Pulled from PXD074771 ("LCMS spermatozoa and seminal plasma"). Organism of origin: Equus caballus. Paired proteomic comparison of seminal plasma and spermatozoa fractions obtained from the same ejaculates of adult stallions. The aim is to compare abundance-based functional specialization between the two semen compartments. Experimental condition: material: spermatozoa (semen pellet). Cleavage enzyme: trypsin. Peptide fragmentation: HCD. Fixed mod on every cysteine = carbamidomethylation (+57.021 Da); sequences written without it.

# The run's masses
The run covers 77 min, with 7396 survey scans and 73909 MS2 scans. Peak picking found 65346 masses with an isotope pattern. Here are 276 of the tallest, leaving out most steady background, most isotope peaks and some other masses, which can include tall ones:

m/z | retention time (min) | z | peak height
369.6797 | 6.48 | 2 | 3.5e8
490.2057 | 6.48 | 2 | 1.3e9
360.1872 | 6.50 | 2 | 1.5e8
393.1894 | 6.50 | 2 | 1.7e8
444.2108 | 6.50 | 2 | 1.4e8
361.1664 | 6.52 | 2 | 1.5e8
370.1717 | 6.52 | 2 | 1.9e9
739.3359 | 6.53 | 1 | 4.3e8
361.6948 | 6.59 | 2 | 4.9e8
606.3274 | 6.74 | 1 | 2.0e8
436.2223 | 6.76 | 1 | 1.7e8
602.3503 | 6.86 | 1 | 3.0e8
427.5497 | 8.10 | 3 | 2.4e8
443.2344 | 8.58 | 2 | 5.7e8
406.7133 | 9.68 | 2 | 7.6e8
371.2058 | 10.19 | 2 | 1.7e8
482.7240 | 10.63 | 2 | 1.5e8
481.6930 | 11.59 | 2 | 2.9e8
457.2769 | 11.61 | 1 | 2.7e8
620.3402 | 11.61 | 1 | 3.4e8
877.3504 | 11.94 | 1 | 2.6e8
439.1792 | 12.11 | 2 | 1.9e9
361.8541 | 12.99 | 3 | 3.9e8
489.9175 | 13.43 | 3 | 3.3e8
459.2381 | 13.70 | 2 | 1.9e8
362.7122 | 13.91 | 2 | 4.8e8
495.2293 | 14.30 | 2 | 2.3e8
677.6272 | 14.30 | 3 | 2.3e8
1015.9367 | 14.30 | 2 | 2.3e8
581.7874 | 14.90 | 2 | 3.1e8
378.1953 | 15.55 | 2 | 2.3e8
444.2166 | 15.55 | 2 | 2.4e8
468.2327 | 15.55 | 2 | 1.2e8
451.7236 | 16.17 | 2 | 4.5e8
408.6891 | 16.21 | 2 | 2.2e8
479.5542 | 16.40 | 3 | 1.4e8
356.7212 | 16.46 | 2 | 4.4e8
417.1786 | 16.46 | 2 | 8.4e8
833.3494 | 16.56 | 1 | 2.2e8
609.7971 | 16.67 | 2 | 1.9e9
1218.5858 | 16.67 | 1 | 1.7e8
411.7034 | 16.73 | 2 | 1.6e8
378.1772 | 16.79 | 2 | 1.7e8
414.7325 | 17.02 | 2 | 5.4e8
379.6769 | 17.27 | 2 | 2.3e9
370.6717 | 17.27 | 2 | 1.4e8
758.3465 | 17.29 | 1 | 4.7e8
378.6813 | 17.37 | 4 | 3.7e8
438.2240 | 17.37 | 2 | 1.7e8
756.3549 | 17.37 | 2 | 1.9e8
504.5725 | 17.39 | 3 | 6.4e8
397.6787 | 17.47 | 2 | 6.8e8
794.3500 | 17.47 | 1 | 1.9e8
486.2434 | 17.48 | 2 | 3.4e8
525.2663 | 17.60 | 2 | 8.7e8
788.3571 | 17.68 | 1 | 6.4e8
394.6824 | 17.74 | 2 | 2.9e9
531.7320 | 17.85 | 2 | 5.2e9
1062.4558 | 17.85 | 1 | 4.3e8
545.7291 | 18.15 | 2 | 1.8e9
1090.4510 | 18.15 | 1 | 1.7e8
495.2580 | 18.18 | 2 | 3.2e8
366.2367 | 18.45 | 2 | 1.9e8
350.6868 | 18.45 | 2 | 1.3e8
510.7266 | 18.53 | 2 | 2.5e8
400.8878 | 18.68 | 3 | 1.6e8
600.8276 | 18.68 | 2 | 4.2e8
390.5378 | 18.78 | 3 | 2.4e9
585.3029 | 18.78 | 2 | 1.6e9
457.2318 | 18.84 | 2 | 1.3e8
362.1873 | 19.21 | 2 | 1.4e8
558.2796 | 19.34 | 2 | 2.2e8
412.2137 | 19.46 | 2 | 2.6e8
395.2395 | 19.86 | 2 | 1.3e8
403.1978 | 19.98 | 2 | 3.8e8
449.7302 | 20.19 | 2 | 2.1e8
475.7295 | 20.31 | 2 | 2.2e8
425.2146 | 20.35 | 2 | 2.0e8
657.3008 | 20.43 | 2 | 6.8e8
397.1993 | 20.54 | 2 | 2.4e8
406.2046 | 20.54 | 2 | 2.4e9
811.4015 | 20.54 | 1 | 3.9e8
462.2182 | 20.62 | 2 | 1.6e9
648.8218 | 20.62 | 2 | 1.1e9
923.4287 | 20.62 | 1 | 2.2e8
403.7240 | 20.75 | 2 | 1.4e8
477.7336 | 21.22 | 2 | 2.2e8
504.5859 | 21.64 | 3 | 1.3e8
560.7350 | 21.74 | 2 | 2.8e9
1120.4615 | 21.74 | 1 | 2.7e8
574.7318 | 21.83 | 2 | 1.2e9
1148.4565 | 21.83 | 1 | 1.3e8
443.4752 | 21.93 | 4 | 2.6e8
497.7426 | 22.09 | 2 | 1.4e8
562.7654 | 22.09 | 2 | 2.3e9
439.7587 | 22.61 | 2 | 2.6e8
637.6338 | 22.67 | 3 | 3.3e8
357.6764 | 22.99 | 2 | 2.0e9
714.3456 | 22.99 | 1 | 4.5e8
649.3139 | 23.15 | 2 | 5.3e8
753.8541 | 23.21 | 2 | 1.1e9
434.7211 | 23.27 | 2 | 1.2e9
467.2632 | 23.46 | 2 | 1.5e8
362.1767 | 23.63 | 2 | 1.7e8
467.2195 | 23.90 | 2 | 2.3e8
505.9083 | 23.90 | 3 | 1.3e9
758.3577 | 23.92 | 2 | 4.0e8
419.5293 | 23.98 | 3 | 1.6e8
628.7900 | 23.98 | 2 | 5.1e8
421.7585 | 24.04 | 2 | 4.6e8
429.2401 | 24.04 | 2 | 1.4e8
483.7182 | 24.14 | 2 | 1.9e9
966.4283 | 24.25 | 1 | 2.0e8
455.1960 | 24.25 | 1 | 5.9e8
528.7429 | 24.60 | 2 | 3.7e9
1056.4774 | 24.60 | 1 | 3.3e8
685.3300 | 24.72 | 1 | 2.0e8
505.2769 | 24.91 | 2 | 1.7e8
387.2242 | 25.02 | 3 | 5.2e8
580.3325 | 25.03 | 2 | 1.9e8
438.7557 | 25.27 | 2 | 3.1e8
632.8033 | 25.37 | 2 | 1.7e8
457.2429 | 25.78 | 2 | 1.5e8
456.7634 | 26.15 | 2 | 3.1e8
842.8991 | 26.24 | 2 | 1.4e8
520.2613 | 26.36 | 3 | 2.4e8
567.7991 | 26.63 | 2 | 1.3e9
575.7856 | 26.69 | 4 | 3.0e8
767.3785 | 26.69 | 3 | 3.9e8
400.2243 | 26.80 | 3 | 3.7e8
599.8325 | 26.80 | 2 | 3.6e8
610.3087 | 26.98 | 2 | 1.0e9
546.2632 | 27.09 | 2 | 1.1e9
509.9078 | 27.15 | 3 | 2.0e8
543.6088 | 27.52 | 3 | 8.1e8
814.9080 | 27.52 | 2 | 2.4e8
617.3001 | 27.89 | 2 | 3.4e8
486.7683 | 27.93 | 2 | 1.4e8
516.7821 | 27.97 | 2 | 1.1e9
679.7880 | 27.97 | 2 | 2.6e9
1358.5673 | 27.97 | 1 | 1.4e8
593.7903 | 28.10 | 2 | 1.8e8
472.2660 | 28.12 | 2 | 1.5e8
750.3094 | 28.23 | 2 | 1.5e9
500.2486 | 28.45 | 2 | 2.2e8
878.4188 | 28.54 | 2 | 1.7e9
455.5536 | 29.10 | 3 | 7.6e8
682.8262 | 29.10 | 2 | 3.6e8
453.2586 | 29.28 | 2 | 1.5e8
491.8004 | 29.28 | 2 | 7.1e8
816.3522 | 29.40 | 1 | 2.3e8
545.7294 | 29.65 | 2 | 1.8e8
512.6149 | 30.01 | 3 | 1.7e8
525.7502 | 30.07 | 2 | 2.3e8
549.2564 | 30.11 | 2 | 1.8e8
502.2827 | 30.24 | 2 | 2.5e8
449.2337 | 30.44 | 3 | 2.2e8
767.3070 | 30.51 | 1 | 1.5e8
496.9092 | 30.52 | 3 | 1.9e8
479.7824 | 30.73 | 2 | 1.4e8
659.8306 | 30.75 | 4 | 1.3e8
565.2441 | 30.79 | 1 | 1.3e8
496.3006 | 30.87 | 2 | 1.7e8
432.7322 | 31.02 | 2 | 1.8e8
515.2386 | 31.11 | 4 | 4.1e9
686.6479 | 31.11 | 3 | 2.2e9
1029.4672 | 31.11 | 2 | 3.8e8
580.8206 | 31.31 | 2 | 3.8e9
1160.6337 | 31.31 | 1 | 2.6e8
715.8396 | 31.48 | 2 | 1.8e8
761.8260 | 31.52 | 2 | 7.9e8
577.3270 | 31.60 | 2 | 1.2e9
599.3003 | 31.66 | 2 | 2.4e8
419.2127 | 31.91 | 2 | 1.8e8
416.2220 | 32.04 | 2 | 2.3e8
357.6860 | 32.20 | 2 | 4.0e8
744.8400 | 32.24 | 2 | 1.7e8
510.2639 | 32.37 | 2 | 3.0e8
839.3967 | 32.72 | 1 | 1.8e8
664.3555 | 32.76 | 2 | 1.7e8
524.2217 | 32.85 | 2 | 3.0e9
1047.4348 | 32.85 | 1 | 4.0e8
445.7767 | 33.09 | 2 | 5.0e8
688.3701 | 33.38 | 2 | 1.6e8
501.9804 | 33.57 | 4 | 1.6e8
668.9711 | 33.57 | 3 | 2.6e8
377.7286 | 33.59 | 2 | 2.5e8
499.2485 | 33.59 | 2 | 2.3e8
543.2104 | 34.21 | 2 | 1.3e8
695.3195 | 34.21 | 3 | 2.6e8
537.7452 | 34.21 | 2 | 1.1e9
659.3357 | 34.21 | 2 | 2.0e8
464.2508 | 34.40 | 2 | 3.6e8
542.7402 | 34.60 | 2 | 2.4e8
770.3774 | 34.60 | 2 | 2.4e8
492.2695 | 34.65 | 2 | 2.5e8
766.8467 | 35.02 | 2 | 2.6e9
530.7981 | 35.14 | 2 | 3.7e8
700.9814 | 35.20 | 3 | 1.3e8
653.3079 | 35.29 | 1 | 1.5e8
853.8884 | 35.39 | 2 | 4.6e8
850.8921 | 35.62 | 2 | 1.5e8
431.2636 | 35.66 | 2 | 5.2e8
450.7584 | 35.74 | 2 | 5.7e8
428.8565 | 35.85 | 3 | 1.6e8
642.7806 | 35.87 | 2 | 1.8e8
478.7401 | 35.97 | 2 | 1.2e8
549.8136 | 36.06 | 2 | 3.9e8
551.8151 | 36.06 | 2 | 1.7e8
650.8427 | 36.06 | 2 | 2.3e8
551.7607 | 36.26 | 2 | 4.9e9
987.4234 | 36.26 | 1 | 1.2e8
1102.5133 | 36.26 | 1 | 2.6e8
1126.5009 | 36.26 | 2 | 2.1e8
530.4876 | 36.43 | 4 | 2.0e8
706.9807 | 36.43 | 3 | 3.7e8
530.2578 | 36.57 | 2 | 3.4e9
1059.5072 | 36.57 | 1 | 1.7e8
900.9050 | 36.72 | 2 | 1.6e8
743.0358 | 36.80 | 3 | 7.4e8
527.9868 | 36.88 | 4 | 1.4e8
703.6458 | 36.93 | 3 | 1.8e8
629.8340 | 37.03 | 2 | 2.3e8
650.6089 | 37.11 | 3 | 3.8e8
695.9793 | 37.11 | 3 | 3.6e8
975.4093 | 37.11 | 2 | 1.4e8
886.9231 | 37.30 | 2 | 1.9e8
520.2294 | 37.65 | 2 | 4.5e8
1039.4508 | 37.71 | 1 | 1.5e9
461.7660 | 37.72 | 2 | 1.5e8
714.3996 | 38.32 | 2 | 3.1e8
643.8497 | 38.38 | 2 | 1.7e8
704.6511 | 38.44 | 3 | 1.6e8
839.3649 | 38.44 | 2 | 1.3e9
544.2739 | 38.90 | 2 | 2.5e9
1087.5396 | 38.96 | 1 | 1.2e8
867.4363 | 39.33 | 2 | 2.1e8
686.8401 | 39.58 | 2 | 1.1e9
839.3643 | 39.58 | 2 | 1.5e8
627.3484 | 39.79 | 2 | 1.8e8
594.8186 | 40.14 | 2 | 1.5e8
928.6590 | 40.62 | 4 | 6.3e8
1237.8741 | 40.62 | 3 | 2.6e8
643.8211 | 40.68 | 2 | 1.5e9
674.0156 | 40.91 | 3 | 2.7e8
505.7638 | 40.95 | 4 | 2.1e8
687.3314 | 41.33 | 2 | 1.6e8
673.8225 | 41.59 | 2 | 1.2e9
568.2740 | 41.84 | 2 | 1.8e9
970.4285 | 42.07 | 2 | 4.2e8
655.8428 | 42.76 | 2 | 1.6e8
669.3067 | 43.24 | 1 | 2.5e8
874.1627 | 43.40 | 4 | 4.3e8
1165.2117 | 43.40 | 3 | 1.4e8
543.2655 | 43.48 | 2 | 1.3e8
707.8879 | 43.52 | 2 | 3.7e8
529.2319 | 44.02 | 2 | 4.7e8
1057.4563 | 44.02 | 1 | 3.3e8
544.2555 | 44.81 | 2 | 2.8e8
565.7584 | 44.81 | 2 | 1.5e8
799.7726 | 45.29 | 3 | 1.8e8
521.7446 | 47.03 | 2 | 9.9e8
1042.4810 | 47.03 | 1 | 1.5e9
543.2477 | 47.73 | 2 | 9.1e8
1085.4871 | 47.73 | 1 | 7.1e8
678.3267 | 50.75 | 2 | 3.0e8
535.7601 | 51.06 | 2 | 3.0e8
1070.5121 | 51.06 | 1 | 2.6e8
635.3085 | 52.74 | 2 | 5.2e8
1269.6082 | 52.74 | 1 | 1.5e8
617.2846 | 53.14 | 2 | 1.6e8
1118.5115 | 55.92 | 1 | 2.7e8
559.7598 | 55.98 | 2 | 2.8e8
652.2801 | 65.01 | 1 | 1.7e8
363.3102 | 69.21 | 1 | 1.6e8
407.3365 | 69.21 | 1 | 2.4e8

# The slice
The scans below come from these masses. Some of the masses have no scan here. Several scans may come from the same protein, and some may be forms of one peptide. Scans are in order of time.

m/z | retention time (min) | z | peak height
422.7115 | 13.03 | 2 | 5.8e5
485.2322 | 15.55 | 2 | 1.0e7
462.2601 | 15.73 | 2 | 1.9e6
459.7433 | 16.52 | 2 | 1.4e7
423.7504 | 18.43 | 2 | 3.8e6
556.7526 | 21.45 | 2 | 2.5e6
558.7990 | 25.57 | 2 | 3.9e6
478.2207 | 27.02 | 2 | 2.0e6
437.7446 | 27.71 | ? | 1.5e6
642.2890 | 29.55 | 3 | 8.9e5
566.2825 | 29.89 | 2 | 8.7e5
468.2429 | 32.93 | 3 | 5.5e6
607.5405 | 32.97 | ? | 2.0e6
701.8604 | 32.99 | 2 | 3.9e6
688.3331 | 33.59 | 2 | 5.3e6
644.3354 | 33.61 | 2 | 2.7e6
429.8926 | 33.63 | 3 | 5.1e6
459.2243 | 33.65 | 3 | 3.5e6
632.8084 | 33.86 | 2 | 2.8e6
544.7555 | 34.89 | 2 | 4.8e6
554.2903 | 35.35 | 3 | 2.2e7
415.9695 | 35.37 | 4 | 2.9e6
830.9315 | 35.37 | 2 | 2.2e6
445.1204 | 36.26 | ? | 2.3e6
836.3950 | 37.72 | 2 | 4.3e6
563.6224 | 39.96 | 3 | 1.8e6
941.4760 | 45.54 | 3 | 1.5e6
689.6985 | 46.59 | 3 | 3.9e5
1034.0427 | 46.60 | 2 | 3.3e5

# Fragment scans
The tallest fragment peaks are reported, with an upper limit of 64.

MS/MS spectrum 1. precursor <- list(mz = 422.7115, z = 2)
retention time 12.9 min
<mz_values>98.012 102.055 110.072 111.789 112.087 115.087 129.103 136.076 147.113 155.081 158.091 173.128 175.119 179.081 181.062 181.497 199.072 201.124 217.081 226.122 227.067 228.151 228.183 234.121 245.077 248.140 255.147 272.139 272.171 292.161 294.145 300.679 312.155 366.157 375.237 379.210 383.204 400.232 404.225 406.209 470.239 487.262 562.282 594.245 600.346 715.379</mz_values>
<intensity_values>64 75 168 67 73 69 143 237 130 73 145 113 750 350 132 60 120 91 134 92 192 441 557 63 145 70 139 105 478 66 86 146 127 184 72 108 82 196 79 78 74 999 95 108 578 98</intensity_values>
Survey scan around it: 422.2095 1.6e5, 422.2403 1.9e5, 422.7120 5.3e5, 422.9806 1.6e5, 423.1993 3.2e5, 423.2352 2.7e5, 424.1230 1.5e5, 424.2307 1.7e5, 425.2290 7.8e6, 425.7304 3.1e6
Fragment ions: {"175.119": "y1 +R", "272.171": "y2 +P", "400.232": "y3 +Q", "487.262": "y4 +S", "600.346": "y5 +I", "300.679": "y5^2", "715.379": "y6 +D", "245.077": "b2 +ED", "158.091": "y1-17", "255.147": "y2-17", "383.204": "y3-17", "470.239": "y4-17", "292.161": "y5-17^2", "227.067": "b2-18", "102.055": "a1", "217.081": "a2", "173.128": "internal IS-28", "201.124": "internal IS", "112.087": "R-17 immonium"}
Best match: EDISQPR
Match confidence: 99%
Protein: Pro-epidermal growth factor (EGF, F7B762)

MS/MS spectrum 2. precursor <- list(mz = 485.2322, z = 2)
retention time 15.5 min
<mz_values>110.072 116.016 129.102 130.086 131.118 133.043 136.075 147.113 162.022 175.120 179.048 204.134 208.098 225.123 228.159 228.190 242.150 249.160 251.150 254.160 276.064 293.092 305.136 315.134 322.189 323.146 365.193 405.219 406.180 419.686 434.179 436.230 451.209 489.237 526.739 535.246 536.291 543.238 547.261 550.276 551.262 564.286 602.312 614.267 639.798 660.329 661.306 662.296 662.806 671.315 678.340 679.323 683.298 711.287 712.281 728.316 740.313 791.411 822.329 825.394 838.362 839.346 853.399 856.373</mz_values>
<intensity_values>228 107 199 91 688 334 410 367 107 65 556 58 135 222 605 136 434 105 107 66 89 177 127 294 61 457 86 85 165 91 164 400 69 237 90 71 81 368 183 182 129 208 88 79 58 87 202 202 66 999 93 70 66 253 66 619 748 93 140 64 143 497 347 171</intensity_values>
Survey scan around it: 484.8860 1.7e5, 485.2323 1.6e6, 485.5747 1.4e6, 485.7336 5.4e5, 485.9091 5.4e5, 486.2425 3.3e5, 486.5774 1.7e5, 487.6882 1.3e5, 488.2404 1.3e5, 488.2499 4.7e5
Fragment ions: {"179.048": "y1 +C", "293.092": "y2 +N", "406.180": "y3 +L", "543.238": "y4 +H", "614.267": "y5 +A", "728.316": "y6 +N", "856.373": "y7 +Q", "242.150": "b2 +LQ", "564.286": "b5 +NAH", "791.411": "b7 +LN", "276.064": "y2-17", "711.287": "y6-17", "839.346": "y7-17", "225.123": "b2-17", "547.261": "b5-17", "536.291": "a5", "322.189": "internal AHL", "323.146": "internal NAH", "365.193": "internal HLN", "436.230": "internal NAHL", "110.072": "H immonium", "133.043": "C(cam) immonium"}
Best match: LQNAHLNC
Match confidence: 99%
Protein: Hexosyltransferase (B3GNT2, F6XBJ7)

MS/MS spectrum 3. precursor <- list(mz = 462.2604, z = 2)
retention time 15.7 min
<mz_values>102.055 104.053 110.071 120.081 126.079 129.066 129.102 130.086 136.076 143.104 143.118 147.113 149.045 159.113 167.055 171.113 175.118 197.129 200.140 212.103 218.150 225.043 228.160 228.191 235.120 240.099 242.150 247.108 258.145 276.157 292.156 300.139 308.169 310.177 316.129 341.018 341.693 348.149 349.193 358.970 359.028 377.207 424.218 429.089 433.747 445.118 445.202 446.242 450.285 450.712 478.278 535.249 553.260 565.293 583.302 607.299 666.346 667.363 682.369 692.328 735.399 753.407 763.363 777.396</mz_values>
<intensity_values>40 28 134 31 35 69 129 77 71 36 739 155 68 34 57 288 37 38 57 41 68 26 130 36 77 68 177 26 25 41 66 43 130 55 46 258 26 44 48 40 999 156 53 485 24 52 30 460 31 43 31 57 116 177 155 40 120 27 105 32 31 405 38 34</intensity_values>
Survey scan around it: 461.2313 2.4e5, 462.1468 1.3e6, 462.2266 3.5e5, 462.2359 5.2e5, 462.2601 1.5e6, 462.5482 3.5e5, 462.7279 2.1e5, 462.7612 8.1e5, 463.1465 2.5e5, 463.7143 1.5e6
Fragment ions: {"147.113": "y1 +K", "218.150": "y2 +A", "349.193": "y3 +M", "446.242": "y4 +P", "583.302": "y5 +H", "292.156": "y5^2", "682.369": "y6 +V", "341.693": "y6^2", "753.407": "y7 +A", "377.207": "y7^2", "433.747": "y8^2 +I", "171.113": "b2 +GI", "242.150": "b3 +A", "478.278": "b5 +VH", "129.102": "y1-18", "130.086": "y1-17", "200.140": "y2-18", "143.118": "a2", "450.285": "a5", "235.120": "internal HP", "300.139": "internal PMA", "308.169": "internal AVH", "104.053": "M immonium", "110.071": "H immonium"}
Best match: GIAVHPMAK
Match confidence: 99%
Protein: Pro-epidermal growth factor (EGF, F7B762)

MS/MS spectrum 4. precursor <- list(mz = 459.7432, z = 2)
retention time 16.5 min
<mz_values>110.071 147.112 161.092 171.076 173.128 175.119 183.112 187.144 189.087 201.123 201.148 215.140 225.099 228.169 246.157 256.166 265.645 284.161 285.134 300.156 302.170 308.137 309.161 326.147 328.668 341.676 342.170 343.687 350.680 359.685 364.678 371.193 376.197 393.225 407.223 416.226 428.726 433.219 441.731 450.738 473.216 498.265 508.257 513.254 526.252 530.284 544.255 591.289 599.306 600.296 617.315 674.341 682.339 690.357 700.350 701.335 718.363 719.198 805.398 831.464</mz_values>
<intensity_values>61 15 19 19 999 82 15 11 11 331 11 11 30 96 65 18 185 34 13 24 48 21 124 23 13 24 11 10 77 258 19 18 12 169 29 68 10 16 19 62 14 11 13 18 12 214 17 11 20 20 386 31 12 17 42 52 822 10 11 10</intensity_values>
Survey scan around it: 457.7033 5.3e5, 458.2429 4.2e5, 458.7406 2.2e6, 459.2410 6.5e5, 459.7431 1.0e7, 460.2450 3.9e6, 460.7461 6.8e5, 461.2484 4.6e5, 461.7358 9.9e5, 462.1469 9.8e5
Fragment ions: {"175.119": "y1 +R", "246.157": "y2 +A", "393.225": "y3 +F", "530.284": "y4 +H", "265.645": "y4^2", "617.315": "y5 +S", "309.161": "y5^2", "718.363": "y6 +T", "359.685": "y6^2", "416.226": "y7^2 +L", "201.123": "b2 +SL", "302.170": "b3 +T", "376.197": "y3-17", "513.254": "y4-17", "599.306": "y5-18", "300.156": "y5-18^2", "700.350": "y6-18", "701.335": "y6-17", "350.680": "y6-18^2", "407.223": "y7-18^2", "183.112": "b2-18", "284.161": "b3-18", "371.193": "b4-18", "508.257": "b5-18", "173.128": "a2", "450.738": "precursor-18^2", "161.092": "internal TS-28", "171.076": "internal TS-18", "187.144": "internal LT-28", "189.087": "internal TS", "215.140": "internal LT", "225.099": "internal SH", "285.134": "internal HF", "308.137": "internal TSH-18", "326.147": "internal TSH", "473.216": "internal TSHF", "110.071": "H immonium"}
Best match: SLTSHFAR
Match confidence: 99%
Protein: Hexosyltransferase (B3GNT2, F6XBJ7)

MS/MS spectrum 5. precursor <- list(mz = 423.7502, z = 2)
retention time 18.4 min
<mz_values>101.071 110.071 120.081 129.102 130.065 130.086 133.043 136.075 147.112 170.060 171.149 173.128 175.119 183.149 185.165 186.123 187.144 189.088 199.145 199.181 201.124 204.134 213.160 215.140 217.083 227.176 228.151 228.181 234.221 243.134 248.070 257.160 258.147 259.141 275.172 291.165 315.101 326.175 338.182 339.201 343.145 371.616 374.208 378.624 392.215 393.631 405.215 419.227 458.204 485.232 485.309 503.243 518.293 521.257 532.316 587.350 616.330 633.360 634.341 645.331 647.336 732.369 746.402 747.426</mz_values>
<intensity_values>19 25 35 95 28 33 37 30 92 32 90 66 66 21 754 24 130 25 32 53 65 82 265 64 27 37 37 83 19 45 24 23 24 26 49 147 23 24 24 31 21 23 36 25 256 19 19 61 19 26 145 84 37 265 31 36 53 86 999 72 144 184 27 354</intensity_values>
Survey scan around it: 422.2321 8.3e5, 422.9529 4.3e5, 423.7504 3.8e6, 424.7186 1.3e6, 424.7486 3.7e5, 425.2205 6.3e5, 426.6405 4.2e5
Fragment ions: {"147.112": "y1 +K", "204.134": "y2 +G", "291.165": "y3 +S", "392.215": "y4 +T", "521.257": "y5 +E", "634.341": "y6 +L", "747.426": "y7 +L", "213.160": "b2 +VL", "129.102": "y1-18", "130.086": "y1-17", "186.123": "y2-18", "503.243": "y5-18", "616.330": "y6-18", "185.165": "a2", "189.088": "internal TS", "199.181": "internal LL-28", "215.140": "internal LE-28", "227.176": "internal LL", "243.134": "internal LE"}
Best match: VLLETSGK
Match confidence: 99%
Protein: Pro-epidermal growth factor (EGF, F7B762)

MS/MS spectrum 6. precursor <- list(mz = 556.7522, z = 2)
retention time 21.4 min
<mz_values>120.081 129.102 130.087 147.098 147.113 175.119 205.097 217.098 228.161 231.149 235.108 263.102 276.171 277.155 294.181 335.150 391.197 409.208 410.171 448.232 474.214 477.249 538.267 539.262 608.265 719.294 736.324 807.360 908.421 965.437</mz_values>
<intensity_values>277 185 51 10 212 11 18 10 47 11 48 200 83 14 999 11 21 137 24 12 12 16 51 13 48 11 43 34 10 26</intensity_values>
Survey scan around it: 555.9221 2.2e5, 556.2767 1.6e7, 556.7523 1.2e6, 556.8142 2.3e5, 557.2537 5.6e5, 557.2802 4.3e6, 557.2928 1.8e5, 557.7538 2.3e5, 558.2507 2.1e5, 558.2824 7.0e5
Fragment ions: {"175.119": "y1 +R", "335.150": "y2 +C", "448.232": "y3 +L", "608.265": "y4 +C", "736.324": "y5 +Q", "807.360": "y6 +A", "965.437": "y8 +GT", "205.097": "b2 +FG", "719.294": "y5-17", "474.214": "y8-18^2", "120.081": "F immonium"}
Best match: FGTAQCLCR
Match confidence: 99%
Protein: Pro-epidermal growth factor (EGF, F7B762)

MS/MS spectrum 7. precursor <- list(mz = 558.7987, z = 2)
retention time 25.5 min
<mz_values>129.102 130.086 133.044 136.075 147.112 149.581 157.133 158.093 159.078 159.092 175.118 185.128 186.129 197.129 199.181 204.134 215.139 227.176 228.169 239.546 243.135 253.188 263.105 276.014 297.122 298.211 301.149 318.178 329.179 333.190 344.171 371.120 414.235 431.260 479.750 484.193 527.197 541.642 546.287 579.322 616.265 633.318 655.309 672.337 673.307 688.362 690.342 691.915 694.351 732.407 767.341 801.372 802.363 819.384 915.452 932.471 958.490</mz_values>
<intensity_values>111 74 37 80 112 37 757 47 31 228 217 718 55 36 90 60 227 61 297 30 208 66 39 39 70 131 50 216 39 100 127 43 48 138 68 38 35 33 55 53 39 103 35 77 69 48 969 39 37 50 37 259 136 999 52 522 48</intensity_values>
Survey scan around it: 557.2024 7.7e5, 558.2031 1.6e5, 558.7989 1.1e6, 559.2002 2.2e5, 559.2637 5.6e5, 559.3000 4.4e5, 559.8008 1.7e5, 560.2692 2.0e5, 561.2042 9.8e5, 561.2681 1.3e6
Fragment ions: {"147.112": "y1 +K", "204.134": "y2 +G", "318.178": "y3 +N", "431.260": "y4 +L", "546.287": "y5 +D", "633.318": "y6 +S", "690.342": "y7 +G", "819.384": "y8 +E", "932.471": "y9 +I", "185.128": "b2 +AL", "298.211": "b3 +I", "129.102": "y1-18", "130.086": "y1-17", "301.149": "y3-17", "414.235": "y4-17", "672.337": "y7-18", "673.307": "y7-17", "801.372": "y8-18", "802.363": "y8-17", "157.133": "a2", "199.181": "internal LI-28", "215.139": "internal IE-28", "227.176": "internal LI", "243.135": "internal IE"}
Best match: ALIEGSDLNGK
Match confidence: 99%
Protein: Pro-epidermal growth factor (EGF, F7B762)

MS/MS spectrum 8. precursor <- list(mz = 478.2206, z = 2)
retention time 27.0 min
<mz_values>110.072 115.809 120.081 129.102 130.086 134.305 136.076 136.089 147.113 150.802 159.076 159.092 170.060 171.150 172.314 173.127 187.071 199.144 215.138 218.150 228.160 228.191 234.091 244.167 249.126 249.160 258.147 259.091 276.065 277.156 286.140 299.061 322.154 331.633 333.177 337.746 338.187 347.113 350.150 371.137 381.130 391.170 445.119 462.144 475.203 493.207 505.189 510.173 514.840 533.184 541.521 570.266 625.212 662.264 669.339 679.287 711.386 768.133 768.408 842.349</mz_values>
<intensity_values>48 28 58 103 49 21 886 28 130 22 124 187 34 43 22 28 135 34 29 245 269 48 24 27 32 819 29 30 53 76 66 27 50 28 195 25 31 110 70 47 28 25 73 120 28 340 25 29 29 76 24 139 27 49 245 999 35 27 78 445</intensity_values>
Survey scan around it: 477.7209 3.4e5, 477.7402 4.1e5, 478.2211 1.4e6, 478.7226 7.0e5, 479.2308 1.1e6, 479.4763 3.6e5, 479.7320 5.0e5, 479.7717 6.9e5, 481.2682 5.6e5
Fragment ions: {"147.113": "y1 +K", "218.150": "y2 +A", "333.177": "y3 +D", "493.207": "y4 +C", "679.287": "y5 +W", "842.349": "y6 +Y", "277.156": "b2 +LY", "129.102": "y1-18", "130.086": "y1-17", "662.264": "y5-17", "331.633": "y5-17^2", "249.160": "a2", "159.076": "internal DA-28", "187.071": "internal DA", "276.065": "internal CD", "322.154": "internal YW-28", "350.150": "internal YW", "462.144": "internal WCD", "533.184": "internal WCDA", "625.212": "internal YWCD", "136.076": "Y immonium", "159.092": "W immonium"}
Best match: LYWCDAK
Match confidence: 99%
Protein: Pro-epidermal growth factor (EGF, F7B762)

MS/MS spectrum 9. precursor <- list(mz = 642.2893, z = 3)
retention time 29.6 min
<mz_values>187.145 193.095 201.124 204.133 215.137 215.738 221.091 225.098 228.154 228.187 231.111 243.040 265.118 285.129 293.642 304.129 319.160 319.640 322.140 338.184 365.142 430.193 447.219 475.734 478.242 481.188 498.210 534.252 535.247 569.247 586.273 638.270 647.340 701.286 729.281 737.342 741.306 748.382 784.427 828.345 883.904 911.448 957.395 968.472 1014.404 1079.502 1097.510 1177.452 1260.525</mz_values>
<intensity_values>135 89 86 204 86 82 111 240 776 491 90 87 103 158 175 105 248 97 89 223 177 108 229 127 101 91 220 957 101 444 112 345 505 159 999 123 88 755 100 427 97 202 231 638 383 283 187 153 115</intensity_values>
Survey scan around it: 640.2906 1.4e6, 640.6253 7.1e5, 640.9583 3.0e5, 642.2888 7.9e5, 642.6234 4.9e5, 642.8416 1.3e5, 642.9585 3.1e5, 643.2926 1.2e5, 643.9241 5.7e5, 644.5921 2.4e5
Fragment ions: {"204.133": "y2 +GK", "319.160": "y3 +D", "447.219": "y4 +Q", "534.252": "y5 +S", "647.340": "y6 +L", "748.382": "y7 +T", "911.448": "y8 +Y", "968.472": "y9 +G", "1097.510": "y10 +E", "225.098": "b2 +SH", "338.184": "b3 +L", "498.210": "b4 +C", "569.247": "b5 +A", "285.129": "b5^2", "729.281": "b6 +C", "365.142": "b6^2", "828.345": "b7 +V", "957.395": "b8 +E", "1014.404": "b9 +G", "430.193": "y4-17", "475.734": "y9-18^2", "1079.502": "y10-18", "1260.525": "b11-18", "701.286": "a6", "187.145": "internal TL-28", "193.095": "internal GY-28", "201.124": "internal LS", "215.137": "internal TL", "221.091": "internal GY", "265.118": "internal YT", "304.129": "internal GYT-18", "322.140": "internal GYT"}
Best match: SHLCACVEGYTLSQDGK
Match confidence: 99%
Protein: Pro-epidermal growth factor (EGF, F7B762)

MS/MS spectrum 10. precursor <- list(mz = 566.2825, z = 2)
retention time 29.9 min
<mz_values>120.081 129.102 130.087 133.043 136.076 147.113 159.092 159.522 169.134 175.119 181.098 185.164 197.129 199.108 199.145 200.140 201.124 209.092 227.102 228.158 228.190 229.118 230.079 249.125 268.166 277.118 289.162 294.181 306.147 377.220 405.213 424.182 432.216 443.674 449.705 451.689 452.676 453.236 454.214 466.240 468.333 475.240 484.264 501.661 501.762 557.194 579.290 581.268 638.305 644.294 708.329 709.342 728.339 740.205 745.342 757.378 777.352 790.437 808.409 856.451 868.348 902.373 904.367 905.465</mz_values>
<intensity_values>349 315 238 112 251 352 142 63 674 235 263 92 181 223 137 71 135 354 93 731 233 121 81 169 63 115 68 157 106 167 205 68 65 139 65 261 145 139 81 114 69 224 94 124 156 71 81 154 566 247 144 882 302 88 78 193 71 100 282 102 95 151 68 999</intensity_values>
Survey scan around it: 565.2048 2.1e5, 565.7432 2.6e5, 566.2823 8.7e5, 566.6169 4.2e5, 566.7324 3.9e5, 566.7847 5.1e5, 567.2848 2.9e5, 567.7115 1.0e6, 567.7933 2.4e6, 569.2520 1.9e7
Fragment ions: {"175.119": "y1 +R", "289.162": "y2 +N", "475.240": "y3 +W", "638.305": "y4 +Y", "709.342": "y5 +A", "808.409": "y6 +V", "905.465": "y7 +P", "453.236": "y7^2", "501.762": "y8^2 +P", "227.102": "b2 +EP", "209.092": "b2-18", "306.147": "b3-18", "405.213": "b4-18", "199.108": "a2", "268.166": "internal PVA", "294.181": "internal PPV", "136.076": "Y immonium", "159.092": "W immonium"}
Best match: EPPVAYWNR
Match confidence: 99%
Protein: Hexosyltransferase (B3GNT2, F6XBJ7)

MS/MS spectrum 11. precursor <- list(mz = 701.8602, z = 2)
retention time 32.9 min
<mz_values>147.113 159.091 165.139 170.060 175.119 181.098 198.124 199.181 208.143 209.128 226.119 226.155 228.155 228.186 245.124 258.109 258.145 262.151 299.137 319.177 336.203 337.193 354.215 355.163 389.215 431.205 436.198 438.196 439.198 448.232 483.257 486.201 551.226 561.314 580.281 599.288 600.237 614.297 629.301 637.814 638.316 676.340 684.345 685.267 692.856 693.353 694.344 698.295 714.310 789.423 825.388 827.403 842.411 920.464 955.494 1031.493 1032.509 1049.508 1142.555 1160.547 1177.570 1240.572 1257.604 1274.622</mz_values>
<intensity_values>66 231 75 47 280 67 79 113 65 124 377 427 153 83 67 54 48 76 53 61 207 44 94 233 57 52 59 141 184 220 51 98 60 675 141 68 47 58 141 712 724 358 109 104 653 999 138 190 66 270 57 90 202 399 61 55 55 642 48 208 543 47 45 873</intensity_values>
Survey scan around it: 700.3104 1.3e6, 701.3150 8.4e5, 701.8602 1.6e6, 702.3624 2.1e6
Fragment ions: {"175.119": "y1 +R", "262.151": "y2 +S", "448.232": "y3 +W", "561.314": "y4 +I", "676.340": "y5 +D", "789.423": "y6 +I", "920.464": "y7 +M", "1049.508": "y8 +E", "1177.570": "y9 +Q", "1274.622": "y10 +P", "637.814": "y10^2", "226.155": "b2 +KP", "354.215": "b3 +Q", "483.257": "b4 +E", "614.297": "b5 +M", "842.411": "b7 +ID", "955.494": "b8 +I", "245.124": "y2-17", "431.205": "y3-17", "1031.493": "y8-18", "1160.547": "y9-17", "580.281": "y9-18^2", "1257.604": "y10-17", "629.301": "y10-17^2", "208.143": "b2-18", "209.128": "b2-17", "336.203": "b3-18", "299.137": "b5-17^2", "825.388": "b7-17", "692.856": "precursor-18^2", "693.353": "precursor-17^2", "198.124": "internal PQ-28", "226.119": "internal PQ", "258.109": "internal QE", "355.163": "internal PQE", "486.201": "internal PQEM", "599.288": "internal PQEMI", "714.310": "internal PQEMID", "159.091": "W immonium", "638.316": "y10^2+i"}
Best match: KPQEMIDIWSR
Match confidence: 99%
Protein: Hexosyltransferase (B3GNT2, F6XBJ7)

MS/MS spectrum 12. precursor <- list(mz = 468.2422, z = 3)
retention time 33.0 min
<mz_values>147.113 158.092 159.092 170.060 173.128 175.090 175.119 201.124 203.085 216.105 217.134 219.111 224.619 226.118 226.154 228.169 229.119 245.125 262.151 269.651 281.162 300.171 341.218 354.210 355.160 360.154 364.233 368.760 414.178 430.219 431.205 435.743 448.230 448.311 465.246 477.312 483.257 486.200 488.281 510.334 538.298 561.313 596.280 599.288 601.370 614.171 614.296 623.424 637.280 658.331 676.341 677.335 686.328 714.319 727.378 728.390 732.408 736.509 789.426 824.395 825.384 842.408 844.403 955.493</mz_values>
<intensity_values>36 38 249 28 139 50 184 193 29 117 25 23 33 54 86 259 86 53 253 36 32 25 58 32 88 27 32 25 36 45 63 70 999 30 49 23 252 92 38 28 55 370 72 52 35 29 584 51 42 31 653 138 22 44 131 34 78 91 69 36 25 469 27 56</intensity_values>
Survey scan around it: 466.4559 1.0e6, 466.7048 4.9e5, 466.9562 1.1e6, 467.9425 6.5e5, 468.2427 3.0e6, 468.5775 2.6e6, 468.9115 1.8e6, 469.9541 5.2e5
Same neutral mass as scan 11, at another charge and at about the same time. The peaks in common include that scan's b7, b8, y1, y2, y3, y4, y5 and y6.
Fragment ions: {"175.119": "y1 +R", "262.151": "y2 +S", "448.230": "y3 +W", "224.619": "y3^2", "561.313": "y4 +I", "281.162": "y4^2", "676.341": "y5 +D", "789.426": "y6 +I", "226.154": "b2 +KP", "354.210": "b3 +Q", "483.257": "b4 +E", "614.296": "b5 +M", "727.378": "b6 +I", "842.408": "b7 +D", "955.493": "b8 +I", "158.092": "y1-17", "245.125": "y2-17", "430.219": "y3-18", "431.205": "y3-17", "216.105": "y3-17^2", "658.331": "y5-18", "465.246": "b4-18", "824.395": "b7-18", "825.384": "b7-17", "201.124": "internal ID-28", "226.118": "internal PQ", "229.119": "internal ID", "300.171": "internal IW", "355.160": "internal PQE", "486.200": "internal PQEM", "599.288": "internal PQEMI", "159.092": "W immonium"}
Best match: KPQEMIDIWSR
Match confidence: 99%
Protein: Hexosyltransferase (B3GNT2, F6XBJ7)

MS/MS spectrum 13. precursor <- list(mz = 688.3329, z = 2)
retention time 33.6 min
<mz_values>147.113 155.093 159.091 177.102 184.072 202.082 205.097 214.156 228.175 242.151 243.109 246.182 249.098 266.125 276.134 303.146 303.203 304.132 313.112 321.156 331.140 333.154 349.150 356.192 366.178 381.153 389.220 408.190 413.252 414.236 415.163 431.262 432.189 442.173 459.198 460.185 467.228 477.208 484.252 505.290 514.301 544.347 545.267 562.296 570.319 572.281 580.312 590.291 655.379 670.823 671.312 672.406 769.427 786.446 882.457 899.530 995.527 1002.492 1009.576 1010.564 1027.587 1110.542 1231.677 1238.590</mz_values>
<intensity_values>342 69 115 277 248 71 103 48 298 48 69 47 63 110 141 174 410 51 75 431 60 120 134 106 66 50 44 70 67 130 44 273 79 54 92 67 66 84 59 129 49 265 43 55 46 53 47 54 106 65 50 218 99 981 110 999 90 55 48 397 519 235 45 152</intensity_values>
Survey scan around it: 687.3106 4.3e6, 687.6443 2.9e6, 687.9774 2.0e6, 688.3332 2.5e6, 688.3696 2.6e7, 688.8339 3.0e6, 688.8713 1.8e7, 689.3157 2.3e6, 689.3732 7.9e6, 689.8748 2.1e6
Fragment ions: {"1110.542": "y8", "266.125": "b2 +HQ", "381.153": "b3 +D", "321.156": "y2-17", "249.098": "b2-17", "477.208": "b4-17", "590.291": "b5-17", "159.091": "W immonium"}
Best match: HQDILMWNYR
Match confidence: 90%
Protein: Hexosyltransferase (B3GNT2, F6XBJ7)
Apparently also in the isolation window: GSGFQLNQLQGVK/2 at m/z 688.37, with y1 147.113, b3 202.082, y2 246.182, y3 303.203, b4 349.150, y4 431.262, y5 544.347, y6 672.406, y7 786.446, y8 899.530, y9 1027.587, y11 1231.677

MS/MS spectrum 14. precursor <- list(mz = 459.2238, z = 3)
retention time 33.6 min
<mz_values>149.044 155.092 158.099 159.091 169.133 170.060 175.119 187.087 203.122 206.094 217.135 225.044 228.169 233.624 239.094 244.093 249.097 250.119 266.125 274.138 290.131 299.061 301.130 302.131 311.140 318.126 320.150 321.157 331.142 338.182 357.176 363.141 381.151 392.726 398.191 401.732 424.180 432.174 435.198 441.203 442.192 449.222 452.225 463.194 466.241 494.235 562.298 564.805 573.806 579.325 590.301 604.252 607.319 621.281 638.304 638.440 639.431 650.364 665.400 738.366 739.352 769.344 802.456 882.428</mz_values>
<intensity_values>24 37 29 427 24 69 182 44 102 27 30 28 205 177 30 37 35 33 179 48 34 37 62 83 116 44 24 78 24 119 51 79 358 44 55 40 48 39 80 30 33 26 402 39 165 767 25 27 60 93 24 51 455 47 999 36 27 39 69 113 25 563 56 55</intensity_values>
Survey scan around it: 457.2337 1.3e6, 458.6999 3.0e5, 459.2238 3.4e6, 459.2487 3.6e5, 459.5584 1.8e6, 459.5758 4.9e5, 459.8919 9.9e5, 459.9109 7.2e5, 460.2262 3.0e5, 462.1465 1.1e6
Fragment ions: {"175.119": "y1 +R", "338.182": "y2 +Y", "452.225": "y3 +N", "638.304": "y4 +W", "769.344": "y5 +M", "882.428": "y6 +L", "266.125": "b2 +HQ", "381.151": "b3 +D", "494.235": "b4 +I", "607.319": "b5 +L", "738.366": "b6 +M", "321.157": "y2-17", "435.198": "y3-17", "621.281": "y4-17", "311.140": "y4-17^2", "249.097": "b2-17", "363.141": "b3-18", "466.241": "a4", "579.325": "a5", "244.093": "internal QD", "290.131": "internal MW-28", "301.130": "internal WN", "318.126": "internal MW", "357.176": "internal QDI", "159.091": "W immonium"}
Best match: HQDILMWNYR
Match confidence: 99%
Protein: Hexosyltransferase (B3GNT2, F6XBJ7)

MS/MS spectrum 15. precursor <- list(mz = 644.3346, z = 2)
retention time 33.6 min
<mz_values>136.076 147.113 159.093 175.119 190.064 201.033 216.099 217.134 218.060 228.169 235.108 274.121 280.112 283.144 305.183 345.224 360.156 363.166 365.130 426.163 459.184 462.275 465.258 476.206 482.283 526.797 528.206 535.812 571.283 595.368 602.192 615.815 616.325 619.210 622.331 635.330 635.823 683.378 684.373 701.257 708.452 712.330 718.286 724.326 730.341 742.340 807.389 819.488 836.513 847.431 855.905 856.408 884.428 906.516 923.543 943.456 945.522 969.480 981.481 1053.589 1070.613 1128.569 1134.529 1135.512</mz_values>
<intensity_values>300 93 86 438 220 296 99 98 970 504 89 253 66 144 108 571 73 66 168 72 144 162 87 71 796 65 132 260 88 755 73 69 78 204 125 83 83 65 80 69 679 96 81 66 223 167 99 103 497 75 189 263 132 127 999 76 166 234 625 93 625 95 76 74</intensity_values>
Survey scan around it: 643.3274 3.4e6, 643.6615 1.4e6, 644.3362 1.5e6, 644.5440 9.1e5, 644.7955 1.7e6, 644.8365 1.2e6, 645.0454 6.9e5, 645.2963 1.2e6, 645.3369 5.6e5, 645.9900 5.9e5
Fragment ions: {"175.119": "y1 +R", "345.224": "y3 +GI", "482.283": "y4 +H", "595.368": "y5 +L", "708.452": "y6 +L", "836.513": "y7 +Q", "923.543": "y8 +S", "462.275": "y8^2", "1070.613": "y9 +F", "535.812": "y9^2", "218.060": "b2 +GC", "365.130": "b3 +F", "465.258": "y4-17", "819.488": "y7-17", "906.516": "y8-17", "1053.589": "y9-17", "190.064": "a2", "635.330": "precursor-18^2", "635.823": "precursor-17^2", "216.099": "internal SQ", "235.108": "internal FS", "363.166": "internal FSQ"}
Best match: GCFSQLLHGIR
Match confidence: 99%
Protein: Tetraspanin-1 (LURAP1, F6PSZ4)

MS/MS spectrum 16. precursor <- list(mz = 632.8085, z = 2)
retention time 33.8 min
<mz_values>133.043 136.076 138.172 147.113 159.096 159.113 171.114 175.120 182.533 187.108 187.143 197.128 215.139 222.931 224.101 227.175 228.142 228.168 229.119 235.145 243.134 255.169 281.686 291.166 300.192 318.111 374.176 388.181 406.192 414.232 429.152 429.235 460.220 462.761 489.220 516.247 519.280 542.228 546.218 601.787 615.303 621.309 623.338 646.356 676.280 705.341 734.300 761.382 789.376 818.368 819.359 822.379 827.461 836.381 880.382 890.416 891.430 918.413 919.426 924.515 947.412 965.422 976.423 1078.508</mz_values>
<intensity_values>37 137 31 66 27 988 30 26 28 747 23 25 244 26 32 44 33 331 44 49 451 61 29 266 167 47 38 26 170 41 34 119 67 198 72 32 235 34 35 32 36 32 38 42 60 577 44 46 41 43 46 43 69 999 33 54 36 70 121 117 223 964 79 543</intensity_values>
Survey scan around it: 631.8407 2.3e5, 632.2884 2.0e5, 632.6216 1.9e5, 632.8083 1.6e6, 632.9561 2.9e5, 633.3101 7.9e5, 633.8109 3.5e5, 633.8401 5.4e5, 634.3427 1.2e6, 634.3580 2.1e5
Fragment ions: {"147.113": "y1 +K", "291.166": "y3 +GS", "406.192": "y4 +D", "519.280": "y5 +L", "705.341": "y7 +AD", "836.381": "y8 +M", "965.422": "y9 +E", "1078.508": "y10 +I", "187.108": "b2 +SV", "300.192": "b3 +I", "429.235": "b4 +E", "388.181": "y4-18", "818.368": "y8-18", "819.359": "y8-17", "947.412": "y9-18", "159.113": "a2", "215.139": "internal IE-28", "229.119": "internal DL", "243.134": "internal IE", "318.111": "internal MAD", "374.176": "internal IEM"}
Best match: SVIEMADLDGSK
Match confidence: 99%
Protein: Pro-epidermal growth factor (EGF, F7B762)

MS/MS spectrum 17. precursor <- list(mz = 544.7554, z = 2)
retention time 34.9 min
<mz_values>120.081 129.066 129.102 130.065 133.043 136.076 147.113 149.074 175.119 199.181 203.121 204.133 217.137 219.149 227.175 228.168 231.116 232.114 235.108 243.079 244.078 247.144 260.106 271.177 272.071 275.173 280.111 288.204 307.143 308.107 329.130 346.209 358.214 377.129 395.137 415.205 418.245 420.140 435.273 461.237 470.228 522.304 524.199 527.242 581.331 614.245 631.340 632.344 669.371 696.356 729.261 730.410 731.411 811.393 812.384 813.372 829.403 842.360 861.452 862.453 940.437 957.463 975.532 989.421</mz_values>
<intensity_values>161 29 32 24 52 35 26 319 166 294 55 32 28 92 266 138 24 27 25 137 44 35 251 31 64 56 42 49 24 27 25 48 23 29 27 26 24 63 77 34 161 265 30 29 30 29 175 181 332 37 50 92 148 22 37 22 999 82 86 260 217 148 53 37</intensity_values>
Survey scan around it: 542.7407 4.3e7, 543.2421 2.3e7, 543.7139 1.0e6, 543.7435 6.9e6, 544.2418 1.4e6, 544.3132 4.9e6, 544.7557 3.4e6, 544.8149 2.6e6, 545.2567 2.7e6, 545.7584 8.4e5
Fragment ions: {"175.119": "y1 +R", "288.204": "y2 +I", "435.273": "y3 +F", "522.304": "y4 +S", "669.371": "y5 +F", "829.403": "y6 +C", "415.205": "y6^2", "957.463": "y7 +Q", "260.106": "b2 +MQ", "420.140": "b3 +C", "271.177": "y2-17", "418.245": "y3-17", "811.393": "y6-18", "812.384": "y6-17", "940.437": "y7-17", "470.228": "y7-18^2", "243.079": "b2-17", "232.114": "a2", "235.108": "internal FS", "280.111": "internal CF-28", "308.107": "internal CF", "377.129": "internal CFS-18", "395.137": "internal CFS", "120.081": "F immonium", "133.043": "C(cam) immonium"}
Best match: MQCFSFIR
Match confidence: 99%
Protein: Tetraspanin-1 (LURAP1, F6PSZ4)

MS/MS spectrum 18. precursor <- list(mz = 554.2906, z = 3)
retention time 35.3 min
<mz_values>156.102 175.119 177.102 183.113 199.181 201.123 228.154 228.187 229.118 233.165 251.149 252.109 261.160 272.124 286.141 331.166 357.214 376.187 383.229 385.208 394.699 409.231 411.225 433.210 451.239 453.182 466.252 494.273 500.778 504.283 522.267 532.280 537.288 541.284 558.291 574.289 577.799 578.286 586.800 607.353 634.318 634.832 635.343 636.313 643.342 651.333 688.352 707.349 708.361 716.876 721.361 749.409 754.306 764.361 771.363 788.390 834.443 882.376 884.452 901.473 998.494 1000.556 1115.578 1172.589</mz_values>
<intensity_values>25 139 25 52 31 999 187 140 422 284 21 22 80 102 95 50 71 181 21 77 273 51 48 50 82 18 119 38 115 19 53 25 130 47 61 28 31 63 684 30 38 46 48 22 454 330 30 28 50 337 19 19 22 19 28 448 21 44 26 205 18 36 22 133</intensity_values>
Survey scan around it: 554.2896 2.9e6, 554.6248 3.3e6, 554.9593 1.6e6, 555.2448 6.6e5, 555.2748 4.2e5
Fragment ions: {"175.119": "y1 +R", "409.231": "y3 +PH", "466.252": "y4 +G", "537.288": "y5 +A", "651.333": "y6 +N", "788.390": "y7 +H", "394.699": "y7^2", "901.473": "y8 +I", "451.239": "y8^2", "500.778": "y9^2 +V", "1115.578": "y10 +D", "558.291": "y10^2", "1172.589": "y11 +G", "586.800": "y11^2", "643.342": "y12^2 +I", "716.876": "y13^2 +F", "229.118": "b2 +DL", "376.187": "b3 +F", "771.363": "y7-17", "884.452": "y8-17", "577.799": "y11-18^2", "578.286": "y11-17^2", "634.832": "y12-17^2", "708.361": "y13-17^2", "201.123": "a2", "233.165": "internal LF-28", "251.149": "internal IH", "252.109": "internal HN", "261.160": "internal LF", "272.124": "internal GDV", "286.141": "internal IGD", "385.208": "internal IGDV", "433.210": "internal FIGD"}
Best match: DLFIGDVIHNAGPHR
Match confidence: 99%
Protein: Hexosyltransferase (B3GNT2, F6XBJ7)

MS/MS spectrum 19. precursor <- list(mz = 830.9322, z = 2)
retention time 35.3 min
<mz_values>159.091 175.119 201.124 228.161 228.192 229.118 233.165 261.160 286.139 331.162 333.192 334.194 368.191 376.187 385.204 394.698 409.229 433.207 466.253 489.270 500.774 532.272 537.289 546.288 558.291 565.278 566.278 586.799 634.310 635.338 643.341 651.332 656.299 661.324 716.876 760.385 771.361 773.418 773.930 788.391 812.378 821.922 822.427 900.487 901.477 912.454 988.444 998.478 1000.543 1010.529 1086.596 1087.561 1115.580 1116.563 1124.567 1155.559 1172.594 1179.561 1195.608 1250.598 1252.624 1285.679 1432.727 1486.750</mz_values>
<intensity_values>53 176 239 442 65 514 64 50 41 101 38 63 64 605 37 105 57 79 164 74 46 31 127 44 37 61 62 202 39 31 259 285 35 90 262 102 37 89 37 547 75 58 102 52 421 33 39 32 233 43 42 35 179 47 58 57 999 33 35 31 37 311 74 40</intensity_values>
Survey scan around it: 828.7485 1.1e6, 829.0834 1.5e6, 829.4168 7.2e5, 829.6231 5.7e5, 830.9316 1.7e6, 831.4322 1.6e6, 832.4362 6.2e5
The same neutral mass as scan 18, at another charge and at about the same time. Recurring here: scan 18's y8, y9^2, y10, y10^2, y11, y11^2, y12^2 and y13^2.
Fragment ions: {"175.119": "y1 +R", "409.229": "y3 +PH", "466.253": "y4 +G", "537.289": "y5 +A", "651.332": "y6 +N", "788.391": "y7 +H", "394.698": "y7^2", "901.477": "y8 +I", "1000.543": "y9 +V", "500.774": "y9^2", "1115.580": "y10 +D", "558.291": "y10^2", "1172.594": "y11 +G", "586.799": "y11^2", "1285.679": "y12 +I", "643.341": "y12^2", "1432.727": "y13 +F", "716.876": "y13^2", "773.418": "y14^2 +L", "229.118": "b2 +DL", "376.187": "b3 +F", "489.270": "b4 +I", "546.288": "b5 +G", "661.324": "b6 +D", "760.385": "b7 +V", "1010.529": "b9 +IH", "1124.567": "b10 +N", "1195.608": "b11 +A", "1252.624": "b12 +G", "1486.750": "b14 +PH", "634.310": "y6-17", "771.361": "y7-17", "1155.559": "y11-17", "201.124": "a2", "821.922": "precursor-18^2", "822.427": "precursor-17^2", "233.165": "internal LF-28", "261.160": "internal LF", "286.139": "internal IGD", "433.207": "internal FIGD"}
Best match: DLFIGDVIHNAGPHR
Match confidence: 99%
Protein: Hexosyltransferase (B3GNT2, F6XBJ7)

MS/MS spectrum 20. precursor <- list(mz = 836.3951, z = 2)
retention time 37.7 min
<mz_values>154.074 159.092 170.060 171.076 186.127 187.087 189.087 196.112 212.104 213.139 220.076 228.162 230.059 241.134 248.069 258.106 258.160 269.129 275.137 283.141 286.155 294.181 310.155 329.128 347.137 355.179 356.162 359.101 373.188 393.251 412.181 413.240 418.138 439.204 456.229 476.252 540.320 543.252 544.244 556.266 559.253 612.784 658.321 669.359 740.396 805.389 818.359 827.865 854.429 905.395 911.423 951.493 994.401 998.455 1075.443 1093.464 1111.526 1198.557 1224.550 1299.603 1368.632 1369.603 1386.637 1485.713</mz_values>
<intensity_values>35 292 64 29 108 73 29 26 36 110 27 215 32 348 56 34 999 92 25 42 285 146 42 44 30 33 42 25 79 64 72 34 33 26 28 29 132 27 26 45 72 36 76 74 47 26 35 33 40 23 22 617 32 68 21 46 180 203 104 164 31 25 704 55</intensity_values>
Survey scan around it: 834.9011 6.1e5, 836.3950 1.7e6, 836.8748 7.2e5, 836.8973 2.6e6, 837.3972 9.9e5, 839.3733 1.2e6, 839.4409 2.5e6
Fragment ions: {"294.181": "y2 +FK", "393.251": "y3 +V", "540.320": "y4 +F", "669.359": "y5 +E", "740.396": "y6 +A", "951.493": "y8 +PN", "476.252": "y8^2", "1111.526": "y9 +C", "556.266": "y9^2", "1198.557": "y10 +S", "1299.603": "y11 +T", "1386.637": "y12 +S", "1485.713": "y13 +V", "286.155": "b2 +WV", "373.188": "b3 +S", "1368.632": "y12-18", "1369.603": "y12-17", "355.179": "b3-18", "456.229": "b4-18", "543.252": "b5-18", "258.160": "a2", "171.076": "internal ST-18", "189.087": "internal ST", "212.104": "internal PN", "220.076": "internal SC-28", "230.059": "internal SC-18", "248.069": "internal SC", "283.141": "internal PNA", "412.181": "internal PNAE", "559.253": "internal PNAEF", "658.321": "internal PNAEFV", "159.092": "W immonium"}
Best match: WVSTSCPNAEFVFK
Match confidence: 99%
Protein: Hexosyltransferase (B3GNT2, F6XBJ7)

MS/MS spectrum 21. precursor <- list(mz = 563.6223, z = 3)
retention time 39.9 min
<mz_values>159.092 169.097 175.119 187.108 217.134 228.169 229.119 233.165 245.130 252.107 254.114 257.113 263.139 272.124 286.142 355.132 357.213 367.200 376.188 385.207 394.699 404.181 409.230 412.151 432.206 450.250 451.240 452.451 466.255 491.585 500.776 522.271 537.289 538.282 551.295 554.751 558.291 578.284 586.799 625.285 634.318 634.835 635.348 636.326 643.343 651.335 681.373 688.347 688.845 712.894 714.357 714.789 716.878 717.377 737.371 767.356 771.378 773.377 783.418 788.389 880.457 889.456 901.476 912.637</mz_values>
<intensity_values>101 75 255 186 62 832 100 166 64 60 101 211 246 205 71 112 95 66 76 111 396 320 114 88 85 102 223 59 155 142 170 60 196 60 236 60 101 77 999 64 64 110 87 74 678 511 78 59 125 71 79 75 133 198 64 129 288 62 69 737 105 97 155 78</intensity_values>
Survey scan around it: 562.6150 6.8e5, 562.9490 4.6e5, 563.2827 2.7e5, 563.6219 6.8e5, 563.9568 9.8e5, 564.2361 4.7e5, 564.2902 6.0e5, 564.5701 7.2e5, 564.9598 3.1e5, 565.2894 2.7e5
Against scan 18, the neutral mass is about 28.00 Da heavier. Shared peaks include scan 18's y6, y7^2, y8^2, y9^2, y10^2, y11^2, y12^2 and y13^2. Moved by the same mass: scan 18's b2 to 257.113, b3 to 404.181.
Fragment ions: {"175.119": "y1 +R", "409.230": "y3 +PH", "466.255": "y4 +G", "537.289": "y5 +A", "651.335": "y6 +N", "394.699": "y7^2 +H", "451.240": "y8^2 +I", "500.776": "y9^2 +V", "558.291": "y10^2 +D", "586.799": "y11^2 +G", "643.343": "y12^2 +I", "716.878": "y13^2 +F", "257.113": "b2 +[Formyl]-DL", "404.181": "b3 +F", "788.389": "b7", "901.476": "b8 +I", "578.284": "y11-17^2", "634.835": "y12-17^2", "229.119": "a2", "376.188": "a3", "252.107": "internal HN", "272.124": "internal GDV", "286.142": "internal IGD", "385.207": "internal IGDV", "717.377": "y13^2+i"}
Best match: [Formyl]-DLFIGDVIHNAGPHR
Match confidence: 85%
Close rivals: another sequence or form (prob. 15%)
Protein: Hexosyltransferase (B3GNT2, F6XBJ7)

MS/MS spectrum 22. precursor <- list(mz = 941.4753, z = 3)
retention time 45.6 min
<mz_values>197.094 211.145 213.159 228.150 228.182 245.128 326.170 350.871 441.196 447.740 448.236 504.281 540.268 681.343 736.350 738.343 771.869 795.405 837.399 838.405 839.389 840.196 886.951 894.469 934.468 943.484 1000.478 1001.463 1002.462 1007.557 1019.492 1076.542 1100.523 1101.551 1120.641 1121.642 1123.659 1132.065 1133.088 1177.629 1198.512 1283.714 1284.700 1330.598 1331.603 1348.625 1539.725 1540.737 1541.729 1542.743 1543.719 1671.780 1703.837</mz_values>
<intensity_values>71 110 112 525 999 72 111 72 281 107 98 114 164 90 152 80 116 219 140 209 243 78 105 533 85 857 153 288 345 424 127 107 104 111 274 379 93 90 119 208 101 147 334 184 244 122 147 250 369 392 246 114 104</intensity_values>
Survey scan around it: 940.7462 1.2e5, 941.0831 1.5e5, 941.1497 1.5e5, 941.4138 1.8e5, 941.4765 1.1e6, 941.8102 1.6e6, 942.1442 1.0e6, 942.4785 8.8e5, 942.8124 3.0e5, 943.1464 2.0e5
Fragment ions: {"736.350": "y6", "837.399": "y7 +T", "1539.725": "y13", "795.405": "b7", "894.469": "b8 +V", "447.740": "b8^2", "1007.557": "b9 +L", "504.281": "b9^2", "1120.641": "b10 +L", "1283.714": "b11 +Y", "326.170": "internal PID", "540.268": "internal PIDDV", "1121.642": "b10+i", "1540.737": "y13+i", "1541.729": "y13+2i", "1542.743": "y13+3i"}
Best match: LHSITDQVLLYPIDDVYTGMCLQK
Match confidence: 90%
Protein: Hexosyltransferase (B3GNT2, F6XBJ7)

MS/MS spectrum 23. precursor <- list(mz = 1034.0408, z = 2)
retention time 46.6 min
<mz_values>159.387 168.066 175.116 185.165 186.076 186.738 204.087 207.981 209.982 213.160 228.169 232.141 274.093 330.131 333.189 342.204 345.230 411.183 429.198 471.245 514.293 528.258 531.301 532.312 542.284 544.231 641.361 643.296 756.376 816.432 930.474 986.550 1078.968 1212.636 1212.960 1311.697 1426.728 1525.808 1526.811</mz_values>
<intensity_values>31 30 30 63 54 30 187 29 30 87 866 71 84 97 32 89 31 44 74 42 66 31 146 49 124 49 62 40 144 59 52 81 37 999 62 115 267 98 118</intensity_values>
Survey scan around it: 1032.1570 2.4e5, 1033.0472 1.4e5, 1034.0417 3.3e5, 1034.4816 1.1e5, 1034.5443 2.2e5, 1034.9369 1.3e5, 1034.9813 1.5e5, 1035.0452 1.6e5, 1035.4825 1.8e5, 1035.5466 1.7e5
Fragment ions: {"175.116": "y1 +R", "232.141": "y2 +G", "345.230": "y3 +I", "531.301": "y4 +W", "816.432": "y7 +AVD", "986.550": "y9 +GL", "1212.636": "y11 +PE", "1311.697": "y12 +V", "1426.728": "y13 +D", "1525.808": "y14 +V", "213.160": "b2 +LV", "342.204": "b3 +E", "471.245": "b4 +E", "542.284": "b5 +A", "641.361": "b6 +V", "756.376": "b7 +D", "185.165": "a2", "330.131": "internal EEA", "429.198": "internal VEEA", "1526.811": "y14+i"}
Best match: LVEEAVDVPEGLAVDWIGR
Match confidence: 99%
Protein: Pro-epidermal growth factor (EGF, F7B762)

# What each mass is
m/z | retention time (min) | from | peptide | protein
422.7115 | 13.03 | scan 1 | EDISQPR | EGF
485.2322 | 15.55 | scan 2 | LQNAHLNC | B3GNT2
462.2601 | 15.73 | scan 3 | GIAVHPMAK | EGF
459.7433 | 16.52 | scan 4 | SLTSHFAR | B3GNT2
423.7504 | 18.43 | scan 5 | VLLETSGK | EGF
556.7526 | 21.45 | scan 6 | FGTAQCLCR | EGF
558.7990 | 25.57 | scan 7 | ALIEGSDLNGK | EGF
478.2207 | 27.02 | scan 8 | LYWCDAK | EGF
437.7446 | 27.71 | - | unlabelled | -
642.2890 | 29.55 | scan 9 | SHLCACVEGYTLSQDGK | EGF
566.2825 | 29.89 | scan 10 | EPPVAYWNR | B3GNT2
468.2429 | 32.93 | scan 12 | KPQEMIDIWSR | B3GNT2
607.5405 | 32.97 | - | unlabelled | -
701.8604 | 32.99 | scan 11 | KPQEMIDIWSR | B3GNT2
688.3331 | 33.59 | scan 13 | HQDILMWNYR | B3GNT2
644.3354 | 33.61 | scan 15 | GCFSQLLHGIR | LURAP1
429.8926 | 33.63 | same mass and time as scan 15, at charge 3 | GCFSQLLHGIR | LURAP1
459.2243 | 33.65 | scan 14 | HQDILMWNYR | B3GNT2
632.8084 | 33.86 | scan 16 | SVIEMADLDGSK | EGF
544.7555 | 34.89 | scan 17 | MQCFSFIR | LURAP1
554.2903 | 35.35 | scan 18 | DLFIGDVIHNAGPHR | B3GNT2
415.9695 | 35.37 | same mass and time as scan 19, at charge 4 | DLFIGDVIHNAGPHR | B3GNT2
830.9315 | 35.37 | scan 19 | DLFIGDVIHNAGPHR | B3GNT2
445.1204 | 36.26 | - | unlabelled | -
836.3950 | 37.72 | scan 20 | WVSTSCPNAEFVFK | B3GNT2
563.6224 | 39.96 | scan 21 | [Formyl]-DLFIGDVIHNAGPHR | B3GNT2
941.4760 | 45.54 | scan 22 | LHSITDQVLLYPIDDVYTGMCLQK | B3GNT2
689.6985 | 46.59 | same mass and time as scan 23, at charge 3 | LVEEAVDVPEGLAVDWIGR | EGF
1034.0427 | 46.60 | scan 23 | LVEEAVDVPEGLAVDWIGR | EGF

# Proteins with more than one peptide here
- Scans 1, 3, 5, 6, 7, 8, 9, 16 and 23: 9 peptides of Pro-epidermal growth factor (EGF, F7B762). These scans cover residues 194-201, 336-352, 549-567, 577-587, 595-610, 656-662, 664-675 and 760-768 of its 1209 residues.
- Scans 2, 4, 10, 11, 12, 13, 14, 18, 19, 20, 21 and 22: 8 peptides of Hexosyltransferase (B3GNT2, F6XBJ7). These scans cover residues 53-61, 150-157, 205-214, 230-243, 269-283, 319-342 and 379-397 of its 397 residues.
- Scans 15 and 17: 2 peptides of Tetraspanin-1 (LURAP1, F6PSZ4). These scans cover residues 1-8 and 196-206 of its 396 residues.